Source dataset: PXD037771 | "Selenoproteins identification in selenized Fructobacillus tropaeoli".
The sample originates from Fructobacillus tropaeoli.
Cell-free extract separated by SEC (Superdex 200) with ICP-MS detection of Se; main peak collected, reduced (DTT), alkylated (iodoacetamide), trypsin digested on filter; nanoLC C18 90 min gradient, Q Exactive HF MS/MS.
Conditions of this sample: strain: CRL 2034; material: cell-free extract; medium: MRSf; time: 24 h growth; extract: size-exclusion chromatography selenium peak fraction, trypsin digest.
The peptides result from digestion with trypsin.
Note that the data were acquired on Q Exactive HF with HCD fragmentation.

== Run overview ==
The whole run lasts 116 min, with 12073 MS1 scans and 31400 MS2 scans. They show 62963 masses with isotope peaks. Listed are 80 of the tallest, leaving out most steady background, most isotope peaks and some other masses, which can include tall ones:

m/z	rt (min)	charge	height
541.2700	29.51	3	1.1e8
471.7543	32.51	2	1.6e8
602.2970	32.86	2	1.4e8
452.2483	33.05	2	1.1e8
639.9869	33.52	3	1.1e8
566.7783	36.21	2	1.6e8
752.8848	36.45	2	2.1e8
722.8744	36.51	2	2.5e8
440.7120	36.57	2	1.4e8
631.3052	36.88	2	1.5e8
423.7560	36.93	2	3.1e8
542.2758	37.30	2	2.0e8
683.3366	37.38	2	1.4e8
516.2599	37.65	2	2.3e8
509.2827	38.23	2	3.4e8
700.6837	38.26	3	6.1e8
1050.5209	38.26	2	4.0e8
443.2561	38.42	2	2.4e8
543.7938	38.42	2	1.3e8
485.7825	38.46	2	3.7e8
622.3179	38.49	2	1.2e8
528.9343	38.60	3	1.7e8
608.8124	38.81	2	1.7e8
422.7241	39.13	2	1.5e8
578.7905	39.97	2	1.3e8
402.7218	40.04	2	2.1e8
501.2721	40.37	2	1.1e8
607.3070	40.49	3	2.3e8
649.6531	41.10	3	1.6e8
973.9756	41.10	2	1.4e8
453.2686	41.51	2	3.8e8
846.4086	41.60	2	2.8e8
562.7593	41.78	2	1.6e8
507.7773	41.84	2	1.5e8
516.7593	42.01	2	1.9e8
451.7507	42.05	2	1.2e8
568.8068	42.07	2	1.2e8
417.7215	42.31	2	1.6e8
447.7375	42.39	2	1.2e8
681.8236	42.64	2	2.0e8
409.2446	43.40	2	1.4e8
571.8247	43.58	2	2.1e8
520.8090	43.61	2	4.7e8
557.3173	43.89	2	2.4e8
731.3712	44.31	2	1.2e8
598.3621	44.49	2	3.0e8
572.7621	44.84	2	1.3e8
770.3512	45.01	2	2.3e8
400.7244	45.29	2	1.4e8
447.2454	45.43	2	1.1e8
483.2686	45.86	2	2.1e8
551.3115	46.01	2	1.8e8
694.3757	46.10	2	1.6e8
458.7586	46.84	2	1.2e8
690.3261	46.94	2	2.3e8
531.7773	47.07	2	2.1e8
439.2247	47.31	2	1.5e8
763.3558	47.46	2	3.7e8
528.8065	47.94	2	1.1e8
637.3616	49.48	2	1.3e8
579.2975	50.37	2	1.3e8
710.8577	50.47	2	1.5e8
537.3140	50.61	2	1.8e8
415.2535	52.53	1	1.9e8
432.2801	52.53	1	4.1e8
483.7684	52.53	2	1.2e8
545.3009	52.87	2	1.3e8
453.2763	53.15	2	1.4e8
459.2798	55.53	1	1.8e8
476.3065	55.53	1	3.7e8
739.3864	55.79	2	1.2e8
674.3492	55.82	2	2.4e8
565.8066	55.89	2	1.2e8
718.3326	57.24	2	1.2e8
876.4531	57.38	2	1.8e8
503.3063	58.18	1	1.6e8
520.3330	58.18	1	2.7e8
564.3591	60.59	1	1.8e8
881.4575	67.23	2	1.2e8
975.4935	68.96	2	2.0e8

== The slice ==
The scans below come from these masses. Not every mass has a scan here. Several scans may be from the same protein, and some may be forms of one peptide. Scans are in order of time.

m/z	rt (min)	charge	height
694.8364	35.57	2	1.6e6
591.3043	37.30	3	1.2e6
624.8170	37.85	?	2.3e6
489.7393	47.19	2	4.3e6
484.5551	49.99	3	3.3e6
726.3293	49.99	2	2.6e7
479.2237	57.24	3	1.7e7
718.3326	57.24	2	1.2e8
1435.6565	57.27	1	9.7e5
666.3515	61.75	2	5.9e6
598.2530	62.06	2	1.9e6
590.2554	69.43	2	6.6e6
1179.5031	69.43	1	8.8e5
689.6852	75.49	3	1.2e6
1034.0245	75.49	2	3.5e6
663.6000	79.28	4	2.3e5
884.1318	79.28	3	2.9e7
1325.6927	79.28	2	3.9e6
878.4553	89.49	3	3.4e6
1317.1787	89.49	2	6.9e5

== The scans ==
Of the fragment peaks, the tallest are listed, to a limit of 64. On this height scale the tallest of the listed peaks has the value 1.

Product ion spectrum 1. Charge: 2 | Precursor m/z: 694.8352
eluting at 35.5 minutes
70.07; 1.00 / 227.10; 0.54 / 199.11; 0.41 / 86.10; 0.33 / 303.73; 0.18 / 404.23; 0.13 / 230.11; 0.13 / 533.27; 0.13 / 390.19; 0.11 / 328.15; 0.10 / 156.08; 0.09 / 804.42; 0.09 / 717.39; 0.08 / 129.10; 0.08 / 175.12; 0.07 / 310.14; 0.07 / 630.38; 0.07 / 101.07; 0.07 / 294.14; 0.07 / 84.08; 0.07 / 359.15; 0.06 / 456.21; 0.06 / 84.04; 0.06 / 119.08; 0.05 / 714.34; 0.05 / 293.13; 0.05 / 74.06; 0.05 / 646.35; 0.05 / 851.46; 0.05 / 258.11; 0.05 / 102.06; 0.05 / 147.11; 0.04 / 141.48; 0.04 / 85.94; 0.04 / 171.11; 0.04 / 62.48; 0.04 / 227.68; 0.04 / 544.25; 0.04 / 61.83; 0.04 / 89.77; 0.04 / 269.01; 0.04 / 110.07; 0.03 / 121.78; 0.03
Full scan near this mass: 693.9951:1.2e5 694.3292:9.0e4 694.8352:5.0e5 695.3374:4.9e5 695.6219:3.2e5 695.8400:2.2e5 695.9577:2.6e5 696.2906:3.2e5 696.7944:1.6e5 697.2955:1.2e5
Proposed peptide: PETQESAIEASAR
Conf.: firm
Fragment assignments:
70.07	imm(P)
74.06	imm(T)
84.04	imm(E-H2O)
86.10	imm(L/I)
101.07	imm(Q)
102.06	imm(E)
175.12	y1
199.11	a2
227.10	b2
230.11	internal TQ
258.11	internal QE
310.14	b3-H2O
328.15	b3
359.15	internal ETQ
404.23	y4
456.21	b4
533.27	y5
646.35	y6
717.39	y7
804.42	y8

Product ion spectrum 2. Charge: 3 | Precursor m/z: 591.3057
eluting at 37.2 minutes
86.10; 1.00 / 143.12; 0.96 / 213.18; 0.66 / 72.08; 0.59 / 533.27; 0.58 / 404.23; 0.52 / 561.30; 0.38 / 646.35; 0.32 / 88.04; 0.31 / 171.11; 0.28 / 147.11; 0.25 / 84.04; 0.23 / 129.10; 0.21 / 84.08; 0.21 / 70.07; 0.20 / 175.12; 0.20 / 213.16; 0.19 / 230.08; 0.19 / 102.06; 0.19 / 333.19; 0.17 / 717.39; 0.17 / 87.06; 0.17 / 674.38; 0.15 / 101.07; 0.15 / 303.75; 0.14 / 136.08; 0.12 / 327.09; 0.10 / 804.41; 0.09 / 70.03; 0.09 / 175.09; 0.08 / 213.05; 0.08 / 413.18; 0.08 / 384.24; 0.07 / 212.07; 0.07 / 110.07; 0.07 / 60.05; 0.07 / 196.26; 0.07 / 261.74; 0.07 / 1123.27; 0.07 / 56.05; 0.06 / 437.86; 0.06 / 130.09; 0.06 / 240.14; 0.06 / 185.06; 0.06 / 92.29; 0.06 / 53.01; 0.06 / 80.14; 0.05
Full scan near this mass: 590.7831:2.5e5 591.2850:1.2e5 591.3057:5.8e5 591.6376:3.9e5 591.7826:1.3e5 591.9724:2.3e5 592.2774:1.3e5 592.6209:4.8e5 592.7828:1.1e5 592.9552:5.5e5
Relative to scan 1, the neutral mass is about 383.24 Da heavier. Recurring here: scan 1's y1, y4, y5, y6, y7 and y8.
Proposed peptide: AVGRPETQESAIEASAR
Conf.: firm
Fragment assignments:
60.05	imm(S)
70.07	imm(P)
72.08	imm(V)
84.04	imm(E-H2O)
86.10	imm(L/I)
101.07	imm(Q)
102.06	imm(E)
143.12	a2
171.11	b2
175.12	y1
333.19	y3
384.24	b4
404.23	y4
533.27	y5
646.35	y6
717.39	y7
804.41	y8

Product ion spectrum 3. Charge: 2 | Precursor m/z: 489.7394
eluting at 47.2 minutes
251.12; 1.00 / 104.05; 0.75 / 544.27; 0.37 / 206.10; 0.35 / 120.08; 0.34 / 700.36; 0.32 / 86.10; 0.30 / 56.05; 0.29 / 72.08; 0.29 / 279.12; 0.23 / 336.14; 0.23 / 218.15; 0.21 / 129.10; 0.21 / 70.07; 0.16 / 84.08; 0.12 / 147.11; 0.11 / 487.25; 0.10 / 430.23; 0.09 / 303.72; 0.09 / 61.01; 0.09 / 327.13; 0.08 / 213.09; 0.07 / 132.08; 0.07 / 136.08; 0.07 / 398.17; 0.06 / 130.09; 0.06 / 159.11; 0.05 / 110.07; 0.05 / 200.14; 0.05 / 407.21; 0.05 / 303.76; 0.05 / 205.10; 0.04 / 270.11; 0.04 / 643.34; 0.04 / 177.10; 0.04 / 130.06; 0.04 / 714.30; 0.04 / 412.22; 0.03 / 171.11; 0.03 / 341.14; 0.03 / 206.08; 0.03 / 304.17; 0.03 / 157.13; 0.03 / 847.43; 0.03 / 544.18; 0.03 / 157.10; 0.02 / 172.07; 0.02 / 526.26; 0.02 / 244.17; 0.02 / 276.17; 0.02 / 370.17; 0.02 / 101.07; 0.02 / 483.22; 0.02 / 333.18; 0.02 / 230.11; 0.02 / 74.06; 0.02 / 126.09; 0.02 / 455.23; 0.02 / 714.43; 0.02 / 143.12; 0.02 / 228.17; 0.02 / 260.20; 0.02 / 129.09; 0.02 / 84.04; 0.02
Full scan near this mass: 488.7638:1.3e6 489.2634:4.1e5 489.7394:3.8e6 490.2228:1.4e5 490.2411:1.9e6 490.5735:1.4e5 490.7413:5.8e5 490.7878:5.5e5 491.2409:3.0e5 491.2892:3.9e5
Proposed peptide: MFGVGGPDAK
Conf.: firm
Fragment assignments:
70.07	imm(P)
72.08	imm(V)
84.08	imm(K-NH3)
104.05	imm(M)
120.08	imm(F)
129.10	y1-H2O
130.09	y1-NH3
147.11	y1
157.10	internal GV
177.10	internal FG-CO
200.14	y2-H2O
205.10	internal FG
213.09	internal PD
218.15	y2
251.12	a2
270.11	internal GPD
279.12	b2
304.17	internal FGV
327.13	internal GGPD
333.18	y3
336.14	b3
341.14	internal GPDA
412.22	y4-H2O
430.23	y4
487.25	y5
526.26	y6-H2O
544.27	y6
643.34	y7
700.36	y8
847.43	y9

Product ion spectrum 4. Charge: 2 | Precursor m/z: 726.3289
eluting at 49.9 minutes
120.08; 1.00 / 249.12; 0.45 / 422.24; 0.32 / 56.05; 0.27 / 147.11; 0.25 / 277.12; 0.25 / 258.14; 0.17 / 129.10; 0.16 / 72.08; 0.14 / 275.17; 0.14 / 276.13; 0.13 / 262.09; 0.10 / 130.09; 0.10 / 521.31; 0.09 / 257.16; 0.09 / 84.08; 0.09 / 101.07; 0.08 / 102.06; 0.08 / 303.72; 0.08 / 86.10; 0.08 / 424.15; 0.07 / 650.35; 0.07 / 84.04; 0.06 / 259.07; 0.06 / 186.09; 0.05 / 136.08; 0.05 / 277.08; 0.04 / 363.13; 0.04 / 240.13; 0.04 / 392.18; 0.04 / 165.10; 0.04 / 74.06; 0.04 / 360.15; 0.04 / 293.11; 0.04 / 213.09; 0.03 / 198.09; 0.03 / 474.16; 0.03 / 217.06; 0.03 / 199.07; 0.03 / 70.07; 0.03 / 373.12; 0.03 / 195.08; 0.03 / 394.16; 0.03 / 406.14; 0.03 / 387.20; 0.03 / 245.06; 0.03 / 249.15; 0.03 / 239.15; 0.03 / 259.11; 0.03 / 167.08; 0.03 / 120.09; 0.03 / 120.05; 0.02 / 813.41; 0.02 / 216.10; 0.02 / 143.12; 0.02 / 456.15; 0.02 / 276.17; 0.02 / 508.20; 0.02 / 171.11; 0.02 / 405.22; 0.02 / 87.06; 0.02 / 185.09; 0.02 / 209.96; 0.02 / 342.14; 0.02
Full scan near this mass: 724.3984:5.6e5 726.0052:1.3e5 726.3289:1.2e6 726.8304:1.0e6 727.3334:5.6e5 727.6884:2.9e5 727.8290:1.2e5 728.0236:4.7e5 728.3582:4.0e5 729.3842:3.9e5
Proposed peptide: FEM[+15.9949]NTYEVFQK
Conf.: firm
Fragment assignments:
72.08	imm(V)
74.06	imm(T)
84.04	imm(E-H2O)
84.08	imm(K-NH3)
87.06	imm(N)
101.07	imm(Q)
102.06	imm(E)
120.08	imm(F)
129.10	y1-H2O
130.09	y1-NH3
136.08	imm(Y)
147.11	y1
198.09	internal NT-H2O
216.10	internal NT
249.12	a2
257.16	y2-H2O
258.14	y2-NH3
259.07	internal EM[+15.9949]-H2O
259.11	b2-H2O
262.09	internal M[+15.9949]N
275.17	y2
276.13	internal FQ
277.08	internal EM[+15.9949]
277.12	b2
293.11	internal YE
360.15	b3-CH4SO
363.13	internal M[+15.9949]NT
392.18	internal YEV
394.16	internal TYE
405.22	y3-NH3
406.14	b3-H2O
422.24	y3
424.15	b3
521.31	y4
650.35	y5
813.41	y6

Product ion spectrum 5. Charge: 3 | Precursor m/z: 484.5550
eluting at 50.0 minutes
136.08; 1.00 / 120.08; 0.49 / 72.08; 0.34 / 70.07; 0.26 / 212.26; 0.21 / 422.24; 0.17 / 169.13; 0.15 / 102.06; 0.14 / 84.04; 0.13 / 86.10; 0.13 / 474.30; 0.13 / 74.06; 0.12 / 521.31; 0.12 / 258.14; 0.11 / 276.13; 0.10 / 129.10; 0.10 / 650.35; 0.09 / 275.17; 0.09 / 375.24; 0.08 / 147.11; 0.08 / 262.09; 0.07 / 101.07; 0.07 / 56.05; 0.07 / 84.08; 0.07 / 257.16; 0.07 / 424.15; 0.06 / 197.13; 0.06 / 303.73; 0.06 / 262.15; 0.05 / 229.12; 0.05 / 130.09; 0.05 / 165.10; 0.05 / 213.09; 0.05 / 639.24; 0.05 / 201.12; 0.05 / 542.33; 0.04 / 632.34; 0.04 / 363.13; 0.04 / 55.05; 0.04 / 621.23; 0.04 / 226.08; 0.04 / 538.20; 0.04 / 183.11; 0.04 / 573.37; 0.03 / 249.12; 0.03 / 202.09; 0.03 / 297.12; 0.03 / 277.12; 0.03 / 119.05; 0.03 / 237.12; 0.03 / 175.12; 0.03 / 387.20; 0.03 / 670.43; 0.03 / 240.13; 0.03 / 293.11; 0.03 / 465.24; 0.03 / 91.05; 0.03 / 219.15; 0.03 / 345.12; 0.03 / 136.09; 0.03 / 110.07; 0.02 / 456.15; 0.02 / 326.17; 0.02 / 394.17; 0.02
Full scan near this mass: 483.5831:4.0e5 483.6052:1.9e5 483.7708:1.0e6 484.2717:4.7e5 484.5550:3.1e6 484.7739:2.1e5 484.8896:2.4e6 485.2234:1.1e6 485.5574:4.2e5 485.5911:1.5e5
Same neutral mass as scan 4, at another charge and at about the same time. The peaks in common include scan 4's b2, b3, y1, y2, y3, y4 and y5.
Proposed peptide: FEM[+15.9949]NTYEVFQK
Conf.: firm
Fragment assignments:
72.08	imm(V)
74.06	y1²⁺
84.04	imm(E-H2O)
84.08	imm(K-NH3)
101.07	imm(Q)
102.06	imm(E)
120.08	imm(F)
129.10	y1-H2O
130.09	y1-NH3
136.08	imm(Y)
147.11	y1
201.12	internal EV-CO
229.12	internal EV
249.12	a2
257.16	y2-H2O
258.14	y2-NH3
262.09	internal M[+15.9949]N
275.17	y2
276.13	internal FQ
277.12	b2
293.11	internal YE
345.12	internal M[+15.9949]NT-H2O
363.13	internal M[+15.9949]NT
422.24	y3
424.15	b3
521.31	y4
538.20	b4
621.23	b5-H2O
632.34	y5-H2O
639.24	b5
650.35	y5

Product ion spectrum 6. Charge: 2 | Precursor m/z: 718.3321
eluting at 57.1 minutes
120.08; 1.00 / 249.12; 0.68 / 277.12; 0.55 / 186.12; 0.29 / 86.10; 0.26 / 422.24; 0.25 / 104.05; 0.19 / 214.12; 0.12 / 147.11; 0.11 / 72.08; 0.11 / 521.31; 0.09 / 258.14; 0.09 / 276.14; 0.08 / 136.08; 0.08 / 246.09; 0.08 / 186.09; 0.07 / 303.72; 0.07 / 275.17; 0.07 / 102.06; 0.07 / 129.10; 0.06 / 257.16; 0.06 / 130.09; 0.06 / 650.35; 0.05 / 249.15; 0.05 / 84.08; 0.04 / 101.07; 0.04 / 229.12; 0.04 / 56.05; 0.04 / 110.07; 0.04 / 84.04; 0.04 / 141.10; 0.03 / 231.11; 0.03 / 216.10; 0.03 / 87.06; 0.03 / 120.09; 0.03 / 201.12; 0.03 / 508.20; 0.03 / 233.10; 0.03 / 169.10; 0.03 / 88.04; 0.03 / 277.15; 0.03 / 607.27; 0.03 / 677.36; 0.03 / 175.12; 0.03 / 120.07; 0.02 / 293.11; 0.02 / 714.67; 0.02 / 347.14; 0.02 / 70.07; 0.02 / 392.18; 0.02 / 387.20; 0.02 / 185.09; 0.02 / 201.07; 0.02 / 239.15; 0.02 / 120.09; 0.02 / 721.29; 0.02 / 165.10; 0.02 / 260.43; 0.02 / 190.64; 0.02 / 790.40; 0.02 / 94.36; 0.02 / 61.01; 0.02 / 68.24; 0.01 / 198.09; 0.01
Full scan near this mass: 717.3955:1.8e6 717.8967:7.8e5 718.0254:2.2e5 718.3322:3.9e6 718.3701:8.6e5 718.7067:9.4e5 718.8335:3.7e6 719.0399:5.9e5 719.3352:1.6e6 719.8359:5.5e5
Against scan 5, this peptide measures about 15.99 Da lighter. The peaks in common include scan 5's b2, y1, y2, y3, y4 and y5.
Proposed peptide: FEMNTYEVFQK
Conf.: firm
Fragment assignments:
72.08	imm(V)
84.04	imm(E-H2O)
84.08	imm(K-NH3)
87.06	imm(N)
101.07	imm(Q)
102.06	imm(E)
104.05	imm(M)
120.08	imm(F)
129.10	y1-H2O
130.09	y1-NH3
136.08	imm(Y)
147.11	y1
201.12	internal EV-CO
216.10	internal NT
229.12	internal EV
246.09	internal MN
249.12	a2
257.16	y2-H2O
258.14	y2-NH3
275.17	y2
276.14	internal FQ
277.12	b2
293.11	internal YE
347.14	internal MNT
422.24	y3
508.20	internal NTYE
521.31	y4
650.35	y5

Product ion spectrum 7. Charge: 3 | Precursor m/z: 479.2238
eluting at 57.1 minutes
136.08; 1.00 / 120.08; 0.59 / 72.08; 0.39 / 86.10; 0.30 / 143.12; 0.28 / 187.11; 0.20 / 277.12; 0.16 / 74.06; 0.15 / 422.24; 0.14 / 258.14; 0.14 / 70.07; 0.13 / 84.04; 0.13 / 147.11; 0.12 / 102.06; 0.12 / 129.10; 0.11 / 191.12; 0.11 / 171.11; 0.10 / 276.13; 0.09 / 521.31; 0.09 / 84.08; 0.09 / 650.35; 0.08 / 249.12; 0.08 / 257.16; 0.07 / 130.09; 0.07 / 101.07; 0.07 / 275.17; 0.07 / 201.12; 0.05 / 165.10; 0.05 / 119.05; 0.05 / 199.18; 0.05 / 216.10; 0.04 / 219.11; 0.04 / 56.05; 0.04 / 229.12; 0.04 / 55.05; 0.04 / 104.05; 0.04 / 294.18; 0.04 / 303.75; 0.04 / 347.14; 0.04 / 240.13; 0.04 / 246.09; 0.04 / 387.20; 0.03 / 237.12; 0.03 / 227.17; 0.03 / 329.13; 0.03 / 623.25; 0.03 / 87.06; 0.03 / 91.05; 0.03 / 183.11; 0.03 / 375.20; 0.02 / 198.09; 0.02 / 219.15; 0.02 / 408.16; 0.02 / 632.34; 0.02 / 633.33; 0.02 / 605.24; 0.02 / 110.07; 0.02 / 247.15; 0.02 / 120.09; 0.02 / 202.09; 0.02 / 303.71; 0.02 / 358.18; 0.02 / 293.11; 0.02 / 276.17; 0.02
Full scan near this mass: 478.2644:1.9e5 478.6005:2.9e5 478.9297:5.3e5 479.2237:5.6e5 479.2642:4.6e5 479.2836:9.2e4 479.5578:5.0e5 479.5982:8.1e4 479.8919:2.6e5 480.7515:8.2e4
Same neutral mass as scan 6, in a different charge state and at about the same time. The peaks in common include scan 6's b2, y1, y2, y3, y4 and y5.
Proposed peptide: FEMNTYEVFQK
Conf.: firm
Fragment assignments:
72.08	imm(V)
74.06	y1²⁺
84.04	imm(E-H2O)
84.08	imm(K-NH3)
87.06	imm(N)
101.07	imm(Q)
102.06	imm(E)
104.05	imm(M)
120.08	imm(F)
129.10	y1-H2O
130.09	y1-NH3
136.08	imm(Y)
147.11	y1
198.09	internal NT-H2O
201.12	internal EV-CO
216.10	internal NT
219.15	internal VF-CO
229.12	internal EV
246.09	internal MN
247.15	internal VF
249.12	a2
257.16	y2-H2O
258.14	y2-NH3
275.17	y2
276.13	internal FQ
277.12	b2
293.11	internal YE
329.13	internal MNT-H2O
347.14	internal MNT
375.20	internal VFQ
408.16	b3
422.24	y3
521.31	y4
605.24	b5-H2O
623.25	b5
632.34	y5-H2O
633.33	y5-NH3
650.35	y5

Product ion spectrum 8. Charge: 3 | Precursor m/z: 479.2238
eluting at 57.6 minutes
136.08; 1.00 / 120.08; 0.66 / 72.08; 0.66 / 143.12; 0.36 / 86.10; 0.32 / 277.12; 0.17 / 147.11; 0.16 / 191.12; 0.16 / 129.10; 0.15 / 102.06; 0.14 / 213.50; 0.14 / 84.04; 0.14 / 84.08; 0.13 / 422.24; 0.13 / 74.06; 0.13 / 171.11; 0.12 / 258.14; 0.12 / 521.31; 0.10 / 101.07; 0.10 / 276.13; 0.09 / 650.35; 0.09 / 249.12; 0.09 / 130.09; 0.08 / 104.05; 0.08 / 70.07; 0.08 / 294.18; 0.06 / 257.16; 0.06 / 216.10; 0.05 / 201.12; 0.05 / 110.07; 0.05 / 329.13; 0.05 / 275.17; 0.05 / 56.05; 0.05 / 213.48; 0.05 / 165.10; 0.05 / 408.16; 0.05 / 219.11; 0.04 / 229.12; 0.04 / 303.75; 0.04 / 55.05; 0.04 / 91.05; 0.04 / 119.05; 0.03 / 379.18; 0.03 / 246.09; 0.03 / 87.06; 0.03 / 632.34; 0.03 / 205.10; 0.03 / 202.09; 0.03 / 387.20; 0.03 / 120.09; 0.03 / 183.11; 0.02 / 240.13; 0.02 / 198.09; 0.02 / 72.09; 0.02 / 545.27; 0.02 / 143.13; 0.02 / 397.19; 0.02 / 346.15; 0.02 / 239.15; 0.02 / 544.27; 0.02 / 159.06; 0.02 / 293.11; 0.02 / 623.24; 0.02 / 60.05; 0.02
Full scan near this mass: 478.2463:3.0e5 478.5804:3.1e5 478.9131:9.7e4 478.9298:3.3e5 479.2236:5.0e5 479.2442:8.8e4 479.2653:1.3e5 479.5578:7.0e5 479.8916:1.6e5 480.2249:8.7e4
The same precursor as scan 7. The peaks in common include that scan's b2, b3, y1, y1²⁺, y2, y3, y4 and y5.
Proposed peptide: FEMNTYEVFQK
Conf.: firm
Fragment assignments:
72.08	imm(V)
74.06	y1²⁺
84.04	imm(E-H2O)
84.08	imm(K-NH3)
87.06	imm(N)
101.07	imm(Q)
102.06	imm(E)
104.05	imm(M)
120.08	imm(F)
129.10	y1-H2O
130.09	y1-NH3
136.08	imm(Y)
147.11	y1
198.09	internal NT-H2O
201.12	internal EV-CO
216.10	internal NT
229.12	internal EV
246.09	internal MN
249.12	a2
257.16	y2-H2O
258.14	y2-NH3
275.17	y2
276.13	internal FQ
277.12	b2
293.11	internal YE
408.16	b3
422.24	y3
521.31	y4
632.34	y5-H2O
650.35	y5

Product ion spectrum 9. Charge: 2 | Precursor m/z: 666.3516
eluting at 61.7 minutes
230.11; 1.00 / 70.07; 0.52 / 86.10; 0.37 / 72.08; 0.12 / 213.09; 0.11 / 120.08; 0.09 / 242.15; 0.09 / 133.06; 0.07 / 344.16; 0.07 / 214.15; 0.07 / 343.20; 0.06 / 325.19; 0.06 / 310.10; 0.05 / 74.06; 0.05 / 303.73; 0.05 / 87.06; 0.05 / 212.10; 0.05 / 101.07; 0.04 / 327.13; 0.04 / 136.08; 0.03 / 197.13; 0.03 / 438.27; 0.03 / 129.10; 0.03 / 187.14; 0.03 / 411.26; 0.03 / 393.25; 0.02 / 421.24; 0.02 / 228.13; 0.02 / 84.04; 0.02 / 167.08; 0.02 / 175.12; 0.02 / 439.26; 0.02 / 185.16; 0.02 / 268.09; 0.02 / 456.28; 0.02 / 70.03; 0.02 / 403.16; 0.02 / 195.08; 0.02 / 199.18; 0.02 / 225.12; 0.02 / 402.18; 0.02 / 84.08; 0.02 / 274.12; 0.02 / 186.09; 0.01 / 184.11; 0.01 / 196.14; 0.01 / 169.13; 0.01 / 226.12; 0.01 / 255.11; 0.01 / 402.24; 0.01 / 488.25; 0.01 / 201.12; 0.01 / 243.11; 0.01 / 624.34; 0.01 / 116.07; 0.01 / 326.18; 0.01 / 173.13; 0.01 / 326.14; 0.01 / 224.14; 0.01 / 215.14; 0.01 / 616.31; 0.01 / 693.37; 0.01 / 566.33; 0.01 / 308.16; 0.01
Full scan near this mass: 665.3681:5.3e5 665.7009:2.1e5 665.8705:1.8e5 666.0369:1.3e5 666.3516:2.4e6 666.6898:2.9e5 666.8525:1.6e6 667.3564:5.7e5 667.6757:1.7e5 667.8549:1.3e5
Proposed peptide: QLTIQGSFINPN
Conf.: firm
Fragment assignments:
70.07	imm(P)
74.06	imm(T)
84.04	imm(Q-NH3)
86.10	imm(L/I)
87.06	imm(N)
101.07	a1
120.08	imm(F)
133.06	y1
186.09	internal QG
187.14	internal LT-CO
197.13	internal LT-H2O
212.10	y2-H2O
213.09	y2-NH3
214.15	a2
215.14	internal LT
224.14	b2-H2O
225.12	b2-NH3
228.13	internal IN
230.11	y2
242.15	b2
325.19	b3-H2O
327.13	y3-NH3
343.20	b3
344.16	y3
438.27	b4-H2O
439.26	b4-NH3
456.28	b4
566.33	b5-H2O
624.34	b6-NH3

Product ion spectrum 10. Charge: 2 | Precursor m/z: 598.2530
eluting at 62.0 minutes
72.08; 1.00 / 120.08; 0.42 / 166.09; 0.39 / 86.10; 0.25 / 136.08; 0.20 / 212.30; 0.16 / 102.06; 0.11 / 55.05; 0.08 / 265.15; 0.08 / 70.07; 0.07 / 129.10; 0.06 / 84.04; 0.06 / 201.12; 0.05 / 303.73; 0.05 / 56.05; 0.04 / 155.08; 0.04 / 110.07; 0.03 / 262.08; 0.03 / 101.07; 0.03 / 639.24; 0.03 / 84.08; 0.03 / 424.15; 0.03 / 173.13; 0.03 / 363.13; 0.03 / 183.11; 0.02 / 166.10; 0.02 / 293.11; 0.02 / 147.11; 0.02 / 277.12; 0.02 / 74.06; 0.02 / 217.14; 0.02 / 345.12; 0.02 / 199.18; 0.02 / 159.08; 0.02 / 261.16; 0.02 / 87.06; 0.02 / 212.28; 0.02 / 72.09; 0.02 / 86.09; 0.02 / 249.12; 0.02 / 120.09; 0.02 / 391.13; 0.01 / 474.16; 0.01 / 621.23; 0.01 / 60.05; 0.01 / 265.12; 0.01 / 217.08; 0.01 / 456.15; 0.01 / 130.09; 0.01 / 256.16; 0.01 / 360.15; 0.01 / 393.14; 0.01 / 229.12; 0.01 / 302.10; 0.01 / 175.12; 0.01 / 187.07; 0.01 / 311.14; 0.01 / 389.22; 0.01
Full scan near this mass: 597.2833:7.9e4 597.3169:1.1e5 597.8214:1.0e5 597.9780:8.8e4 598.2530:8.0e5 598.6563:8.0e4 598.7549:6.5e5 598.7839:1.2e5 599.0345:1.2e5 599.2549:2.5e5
Against scan 5, this peptide measures about 256.15 Da lighter. Recurring here: scan 5's b2, b3 and b5. Shifted by that mass: scan 5's y3 to 166.09 (y1 here), y4 to 265.15 (y2 here).
Proposed peptide: FEM[+15.9949]NTYEVF
Conf.: firm
Fragment assignments:
72.08	imm(V)
74.06	imm(T)
84.04	imm(E-H2O)
87.06	imm(N)
102.06	imm(E)
120.08	imm(F)
136.08	imm(Y)
166.09	y1
201.12	internal EV-CO
229.12	internal EV
249.12	a2
262.08	internal M[+15.9949]N
265.15	y2
277.12	b2
293.11	internal YE
345.12	internal M[+15.9949]NT-H2O
363.13	internal M[+15.9949]NT
391.13	internal EM[+15.9949]N
424.15	b3
621.23	b5-H2O
639.24	b5

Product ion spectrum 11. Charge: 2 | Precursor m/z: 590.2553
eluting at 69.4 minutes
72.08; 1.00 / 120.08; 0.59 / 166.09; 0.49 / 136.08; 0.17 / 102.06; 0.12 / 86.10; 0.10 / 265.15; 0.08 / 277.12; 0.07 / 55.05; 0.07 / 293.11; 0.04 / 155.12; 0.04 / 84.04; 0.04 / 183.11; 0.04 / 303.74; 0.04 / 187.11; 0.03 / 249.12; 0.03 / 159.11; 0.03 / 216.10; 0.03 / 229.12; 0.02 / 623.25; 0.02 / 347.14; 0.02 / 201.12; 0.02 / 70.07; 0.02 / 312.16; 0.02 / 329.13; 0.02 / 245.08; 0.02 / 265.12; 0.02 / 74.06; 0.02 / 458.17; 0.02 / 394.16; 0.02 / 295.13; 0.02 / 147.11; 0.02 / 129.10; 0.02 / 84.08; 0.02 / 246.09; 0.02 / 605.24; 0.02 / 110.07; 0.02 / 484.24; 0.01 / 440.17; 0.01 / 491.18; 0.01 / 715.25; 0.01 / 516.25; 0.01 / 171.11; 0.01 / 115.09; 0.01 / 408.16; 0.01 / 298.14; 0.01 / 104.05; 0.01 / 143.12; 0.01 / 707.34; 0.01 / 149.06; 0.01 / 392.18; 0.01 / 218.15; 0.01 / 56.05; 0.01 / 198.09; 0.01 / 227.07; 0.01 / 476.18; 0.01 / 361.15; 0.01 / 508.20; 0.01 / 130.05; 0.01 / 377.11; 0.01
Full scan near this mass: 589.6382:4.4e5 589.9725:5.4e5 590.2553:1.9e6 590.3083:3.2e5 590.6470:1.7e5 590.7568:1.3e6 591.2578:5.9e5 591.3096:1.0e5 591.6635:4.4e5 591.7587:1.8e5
Compared with scan 10, this peptide measures about 16.00 Da lighter. The peaks in common include scan 10's b2, y1 and y2. Shifted by that mass: scan 10's b3 to 408.16, b5 to 623.25.
Proposed peptide: FEMNTYEVF
Conf.: good
Fragment assignments:
72.08	imm(V)
74.06	imm(T)
84.04	imm(E-H2O)
102.06	imm(E)
104.05	imm(M)
120.08	imm(F)
136.08	imm(Y)
166.09	y1
198.09	internal NT-H2O
201.12	internal EV-CO
216.10	internal NT
229.12	internal EV
246.09	internal MN
249.12	a2
265.12	internal TY
265.15	y2
277.12	b2
293.11	internal YE
329.13	internal MNT-H2O
347.14	internal MNT
392.18	internal YEV
394.16	internal TYE
408.16	b3
476.18	internal EMNT
508.20	internal NTYE
605.24	b5-H2O
623.25	b5

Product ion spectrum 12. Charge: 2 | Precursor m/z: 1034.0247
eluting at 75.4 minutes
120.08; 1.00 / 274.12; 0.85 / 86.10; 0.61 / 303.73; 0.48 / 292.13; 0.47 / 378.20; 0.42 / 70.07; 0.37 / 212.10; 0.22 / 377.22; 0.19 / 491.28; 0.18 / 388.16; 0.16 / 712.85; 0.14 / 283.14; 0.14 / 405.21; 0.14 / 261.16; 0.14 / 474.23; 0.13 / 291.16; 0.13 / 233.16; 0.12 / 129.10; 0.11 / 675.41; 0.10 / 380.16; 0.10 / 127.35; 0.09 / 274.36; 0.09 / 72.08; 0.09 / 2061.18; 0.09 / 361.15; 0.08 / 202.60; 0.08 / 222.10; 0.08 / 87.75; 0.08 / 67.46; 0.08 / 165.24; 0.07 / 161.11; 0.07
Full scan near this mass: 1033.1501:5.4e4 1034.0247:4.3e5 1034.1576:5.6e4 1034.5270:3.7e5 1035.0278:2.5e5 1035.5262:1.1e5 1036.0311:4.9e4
Proposed peptide: GSFINPNAFEDSLALLSSGK
Conf.: good
Fragment assignments:
70.07	imm(P)
86.10	imm(L/I)
120.08	imm(F)
129.10	y1-H2O
212.10	internal NP
233.16	internal FI-CO
261.16	internal FI
274.12	b3-H2O
283.14	internal PNA
291.16	y3
292.13	b3
377.22	a4
378.20	y4
405.21	b4
491.28	y5
675.41	y7

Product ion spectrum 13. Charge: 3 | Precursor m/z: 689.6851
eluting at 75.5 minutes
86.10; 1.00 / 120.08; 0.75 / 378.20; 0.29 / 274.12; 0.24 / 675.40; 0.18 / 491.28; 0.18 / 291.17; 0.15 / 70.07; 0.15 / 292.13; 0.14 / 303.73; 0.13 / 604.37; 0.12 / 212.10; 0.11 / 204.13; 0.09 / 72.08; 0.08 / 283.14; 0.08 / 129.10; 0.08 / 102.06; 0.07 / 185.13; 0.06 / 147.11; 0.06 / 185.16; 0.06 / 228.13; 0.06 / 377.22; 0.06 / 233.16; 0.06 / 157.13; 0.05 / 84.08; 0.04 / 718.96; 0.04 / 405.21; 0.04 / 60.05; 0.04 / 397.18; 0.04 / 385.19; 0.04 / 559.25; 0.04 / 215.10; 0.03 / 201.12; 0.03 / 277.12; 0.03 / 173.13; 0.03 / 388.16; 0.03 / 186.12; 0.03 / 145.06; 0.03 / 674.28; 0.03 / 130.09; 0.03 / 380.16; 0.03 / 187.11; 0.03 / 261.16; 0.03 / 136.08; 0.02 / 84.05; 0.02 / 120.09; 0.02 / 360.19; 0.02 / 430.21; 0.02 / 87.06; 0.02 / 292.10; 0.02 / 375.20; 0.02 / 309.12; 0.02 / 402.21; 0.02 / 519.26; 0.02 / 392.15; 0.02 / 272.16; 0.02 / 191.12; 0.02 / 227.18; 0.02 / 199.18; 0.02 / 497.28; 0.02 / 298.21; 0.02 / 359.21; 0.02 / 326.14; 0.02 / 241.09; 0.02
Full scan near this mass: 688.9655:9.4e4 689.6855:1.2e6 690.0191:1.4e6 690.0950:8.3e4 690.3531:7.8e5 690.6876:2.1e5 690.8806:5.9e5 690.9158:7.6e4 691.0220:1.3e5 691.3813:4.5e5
Same neutral mass as scan 12, at another charge and at about the same time. Recurring here: that scan's b3, b4, y3, y4, y5 and y7.
Proposed peptide: GSFINPNAFEDSLALLSSGK
Conf.: firm
Fragment assignments:
60.05	imm(S)
70.07	imm(P)
84.05	imm(E-H2O)
84.08	imm(K-NH3)
86.10	imm(L/I)
87.06	imm(N)
102.06	imm(E)
120.08	imm(F)
129.10	y1-H2O
130.09	y1-NH3
145.06	b2
147.11	y1
157.13	internal LA-CO
173.13	internal SL-CO
185.13	internal LA
186.12	y2-H2O
187.11	y2-NH3
199.18	internal LL-CO
201.12	internal SL
204.13	y2
212.10	internal NP
227.18	internal LL
228.13	internal IN
233.16	internal FI-CO
261.16	internal FI
272.16	internal SLA
274.12	b3-H2O
277.12	internal FE
283.14	internal PNA
291.17	y3
292.13	b3
298.21	internal LAL
326.14	internal NPN
360.19	y4-H2O
375.20	internal FIN
377.22	a4
378.20	y4
392.15	internal FED
397.18	internal NPNA
405.21	b4
430.21	internal PNAF
491.28	y5
559.25	internal PNAFE
604.37	y6
674.28	internal PNAFED
675.40	y7

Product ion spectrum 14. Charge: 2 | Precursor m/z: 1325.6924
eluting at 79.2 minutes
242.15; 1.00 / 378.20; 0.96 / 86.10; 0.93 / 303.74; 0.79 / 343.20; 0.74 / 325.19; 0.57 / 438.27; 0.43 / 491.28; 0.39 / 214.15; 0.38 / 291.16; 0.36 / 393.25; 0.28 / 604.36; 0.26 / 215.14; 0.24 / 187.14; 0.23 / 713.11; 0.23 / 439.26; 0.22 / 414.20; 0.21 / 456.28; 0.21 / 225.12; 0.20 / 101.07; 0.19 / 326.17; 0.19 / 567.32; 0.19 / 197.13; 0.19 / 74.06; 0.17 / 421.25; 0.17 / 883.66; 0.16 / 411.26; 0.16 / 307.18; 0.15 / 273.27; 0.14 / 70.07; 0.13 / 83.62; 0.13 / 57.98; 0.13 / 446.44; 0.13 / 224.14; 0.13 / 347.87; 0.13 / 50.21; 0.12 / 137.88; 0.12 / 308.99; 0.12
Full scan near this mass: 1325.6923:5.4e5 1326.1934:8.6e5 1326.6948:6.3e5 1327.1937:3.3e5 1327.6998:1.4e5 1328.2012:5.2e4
Compared with scan 12, this peptide measures about 583.34 Da heavier. The peaks in common include scan 12's y3, y4 and y5.
Proposed peptide: QLTIQGSFINPNAFEDSLALLSSGK
Conf.: good
Fragment assignments:
70.07	imm(P)
74.06	imm(T)
86.10	imm(L/I)
101.07	a1
187.14	internal LT-CO
197.13	internal LT-H2O
214.15	a2
215.14	internal LT
224.14	b2-H2O
225.12	b2-NH3
242.15	b2
291.16	y3
325.19	b3-H2O
326.17	b3-NH3
343.20	b3
378.20	y4
438.27	b4-H2O
439.26	b4-NH3
456.28	b4
491.28	y5
567.32	b5-NH3
604.36	y6

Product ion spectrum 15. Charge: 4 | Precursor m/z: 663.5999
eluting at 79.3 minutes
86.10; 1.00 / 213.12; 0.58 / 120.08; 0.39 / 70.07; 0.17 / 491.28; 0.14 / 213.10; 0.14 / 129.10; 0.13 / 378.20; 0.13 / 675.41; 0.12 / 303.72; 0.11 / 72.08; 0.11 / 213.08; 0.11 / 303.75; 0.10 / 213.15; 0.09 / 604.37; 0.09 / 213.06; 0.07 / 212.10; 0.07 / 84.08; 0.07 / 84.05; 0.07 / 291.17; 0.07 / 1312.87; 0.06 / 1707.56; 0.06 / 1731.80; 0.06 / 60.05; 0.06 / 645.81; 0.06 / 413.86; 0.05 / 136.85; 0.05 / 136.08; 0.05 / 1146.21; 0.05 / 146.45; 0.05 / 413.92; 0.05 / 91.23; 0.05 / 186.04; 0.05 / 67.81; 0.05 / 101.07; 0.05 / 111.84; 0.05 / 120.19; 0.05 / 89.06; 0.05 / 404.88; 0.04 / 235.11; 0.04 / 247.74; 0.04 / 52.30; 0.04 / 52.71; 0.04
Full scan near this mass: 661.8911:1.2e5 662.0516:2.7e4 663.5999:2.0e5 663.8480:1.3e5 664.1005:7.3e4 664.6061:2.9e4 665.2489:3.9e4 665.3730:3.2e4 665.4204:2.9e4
Proposed peptide: QLTIQGSFINPNAFEDSLALLSSGK as its M+1 isotope
Conf.: tentative
Fragment assignments:
60.05	imm(S)
70.07	imm(P)
84.05	imm(E-H2O)
84.08	imm(K-NH3)
86.10	imm(L/I)
101.07	a1
120.08	imm(F)
129.10	y1-H2O
212.10	internal NP
291.17	y3
378.20	y4
491.28	y5
604.37	y6
675.41	y7

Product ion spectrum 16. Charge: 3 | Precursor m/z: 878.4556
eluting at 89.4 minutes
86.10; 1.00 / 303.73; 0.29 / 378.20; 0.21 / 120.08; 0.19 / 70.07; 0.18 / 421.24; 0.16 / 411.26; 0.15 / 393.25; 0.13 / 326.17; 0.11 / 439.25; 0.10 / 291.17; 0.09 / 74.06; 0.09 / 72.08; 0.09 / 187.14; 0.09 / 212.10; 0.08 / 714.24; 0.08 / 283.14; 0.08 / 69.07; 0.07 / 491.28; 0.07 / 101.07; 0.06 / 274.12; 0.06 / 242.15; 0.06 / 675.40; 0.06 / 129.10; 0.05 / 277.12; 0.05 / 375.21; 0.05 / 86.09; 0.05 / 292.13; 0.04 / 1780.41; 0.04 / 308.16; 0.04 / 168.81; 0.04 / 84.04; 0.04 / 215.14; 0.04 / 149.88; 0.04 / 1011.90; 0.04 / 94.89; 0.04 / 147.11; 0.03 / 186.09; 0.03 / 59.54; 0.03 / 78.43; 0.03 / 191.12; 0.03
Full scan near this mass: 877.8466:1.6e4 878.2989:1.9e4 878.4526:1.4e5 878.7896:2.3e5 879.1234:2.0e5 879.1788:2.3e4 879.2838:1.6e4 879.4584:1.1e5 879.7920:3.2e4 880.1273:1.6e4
Compared with scan 14, this peptide measures about 17.03 Da lighter. The peaks in common include scan 14's y3, y4 and y5. Shifted by that mass: scan 14's b3 to 326.17, b4 to 439.25.
Proposed peptide: [-17.0265]-QLTIQGSFINPNAFEDSLALLSSGK
Conf.: good
Fragment assignments:
70.07	imm(P)
74.06	y1²⁺
84.04	a1
86.10	imm(L/I)
101.07	imm(Q)
120.08	imm(F)
129.10	y1-H2O
147.11	y1
186.09	internal QG
187.14	internal LT-CO
212.10	internal NP
215.14	internal LT
242.15	internal IQ
274.12	internal GSF-H2O
277.12	internal FE
283.14	internal PNA
291.17	y3
292.13	internal GSF
308.16	b3-H2O
326.17	b3
378.20	y4
411.26	a4
421.24	b4-H2O
439.25	b4
491.28	y5
675.40	y7

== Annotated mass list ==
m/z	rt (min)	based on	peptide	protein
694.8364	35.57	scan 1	PETQESAIEASAR	Threonine dehydrogenase or Mannitol dehydrogenase (Mdh) (A0A3F3GZ18)
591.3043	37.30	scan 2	AVGRPETQESAIEASAR	Threonine dehydrogenase or Mannitol dehydrogenase (Mdh) (A0A3F3GZ18)
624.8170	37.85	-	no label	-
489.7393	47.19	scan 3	MFGVGGPDAK	Threonine dehydrogenase or Mannitol dehydrogenase (Mdh) (A0A3F3GZ18)
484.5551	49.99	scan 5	FEM[+15.9949]NTYEVFQK	Threonine dehydrogenase or Mannitol dehydrogenase (Mdh) (A0A3F3GZ18)
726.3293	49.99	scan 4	FEM[+15.9949]NTYEVFQK	Threonine dehydrogenase or Mannitol dehydrogenase (Mdh) (A0A3F3GZ18)
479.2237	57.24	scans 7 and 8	FEMNTYEVFQK	Threonine dehydrogenase or Mannitol dehydrogenase (Mdh) (A0A3F3GZ18)
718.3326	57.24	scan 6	FEMNTYEVFQK	Threonine dehydrogenase or Mannitol dehydrogenase (Mdh) (A0A3F3GZ18)
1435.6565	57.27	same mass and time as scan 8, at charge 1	FEMNTYEVFQK	Threonine dehydrogenase or Mannitol dehydrogenase (Mdh) (A0A3F3GZ18)
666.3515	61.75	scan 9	QLTIQGSFINPN	Threonine dehydrogenase or Mannitol dehydrogenase (Mdh) (A0A3F3GZ18)
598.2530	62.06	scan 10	FEM[+15.9949]NTYEVF	Threonine dehydrogenase or Mannitol dehydrogenase (Mdh) (A0A3F3GZ18)
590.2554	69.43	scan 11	FEMNTYEVF	Threonine dehydrogenase or Mannitol dehydrogenase (Mdh) (A0A3F3GZ18)
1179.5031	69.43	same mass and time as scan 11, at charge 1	FEMNTYEVF	Threonine dehydrogenase or Mannitol dehydrogenase (Mdh) (A0A3F3GZ18)
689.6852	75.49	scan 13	GSFINPNAFEDSLALLSSGK	Threonine dehydrogenase or Mannitol dehydrogenase (Mdh) (A0A3F3GZ18)
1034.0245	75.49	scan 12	GSFINPNAFEDSLALLSSGK	Threonine dehydrogenase or Mannitol dehydrogenase (Mdh) (A0A3F3GZ18)
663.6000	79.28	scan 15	QLTIQGSFINPNAFEDSLALLSSGK as its M+1 isotope (uncertain)	Threonine dehydrogenase or Mannitol dehydrogenase (Mdh) (A0A3F3GZ18), if the peptide is right
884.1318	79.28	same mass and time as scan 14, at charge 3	QLTIQGSFINPNAFEDSLALLSSGK	Threonine dehydrogenase or Mannitol dehydrogenase (Mdh) (A0A3F3GZ18)
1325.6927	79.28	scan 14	QLTIQGSFINPNAFEDSLALLSSGK	Threonine dehydrogenase or Mannitol dehydrogenase (Mdh) (A0A3F3GZ18)
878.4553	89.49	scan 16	[-17.0265]-QLTIQGSFINPNAFEDSLALLSSGK	Threonine dehydrogenase or Mannitol dehydrogenase (Mdh) (A0A3F3GZ18)
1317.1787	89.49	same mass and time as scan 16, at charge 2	[-17.0265]-QLTIQGSFINPNAFEDSLALLSSGK	Threonine dehydrogenase or Mannitol dehydrogenase (Mdh) (A0A3F3GZ18)

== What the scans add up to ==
- Scans 1, 2, 3, 4, 5, 6, 7, 8, 9, 10, 11, 12, 13, 14 and 16: 8 peptides of Threonine dehydrogenase or Mannitol dehydrogenase (Mdh) (FTRO_0013510, A0A3F3GZ18). These scans cover residues 232-248 and 254-299 of its 338 residues. Scan 15 may belong here too.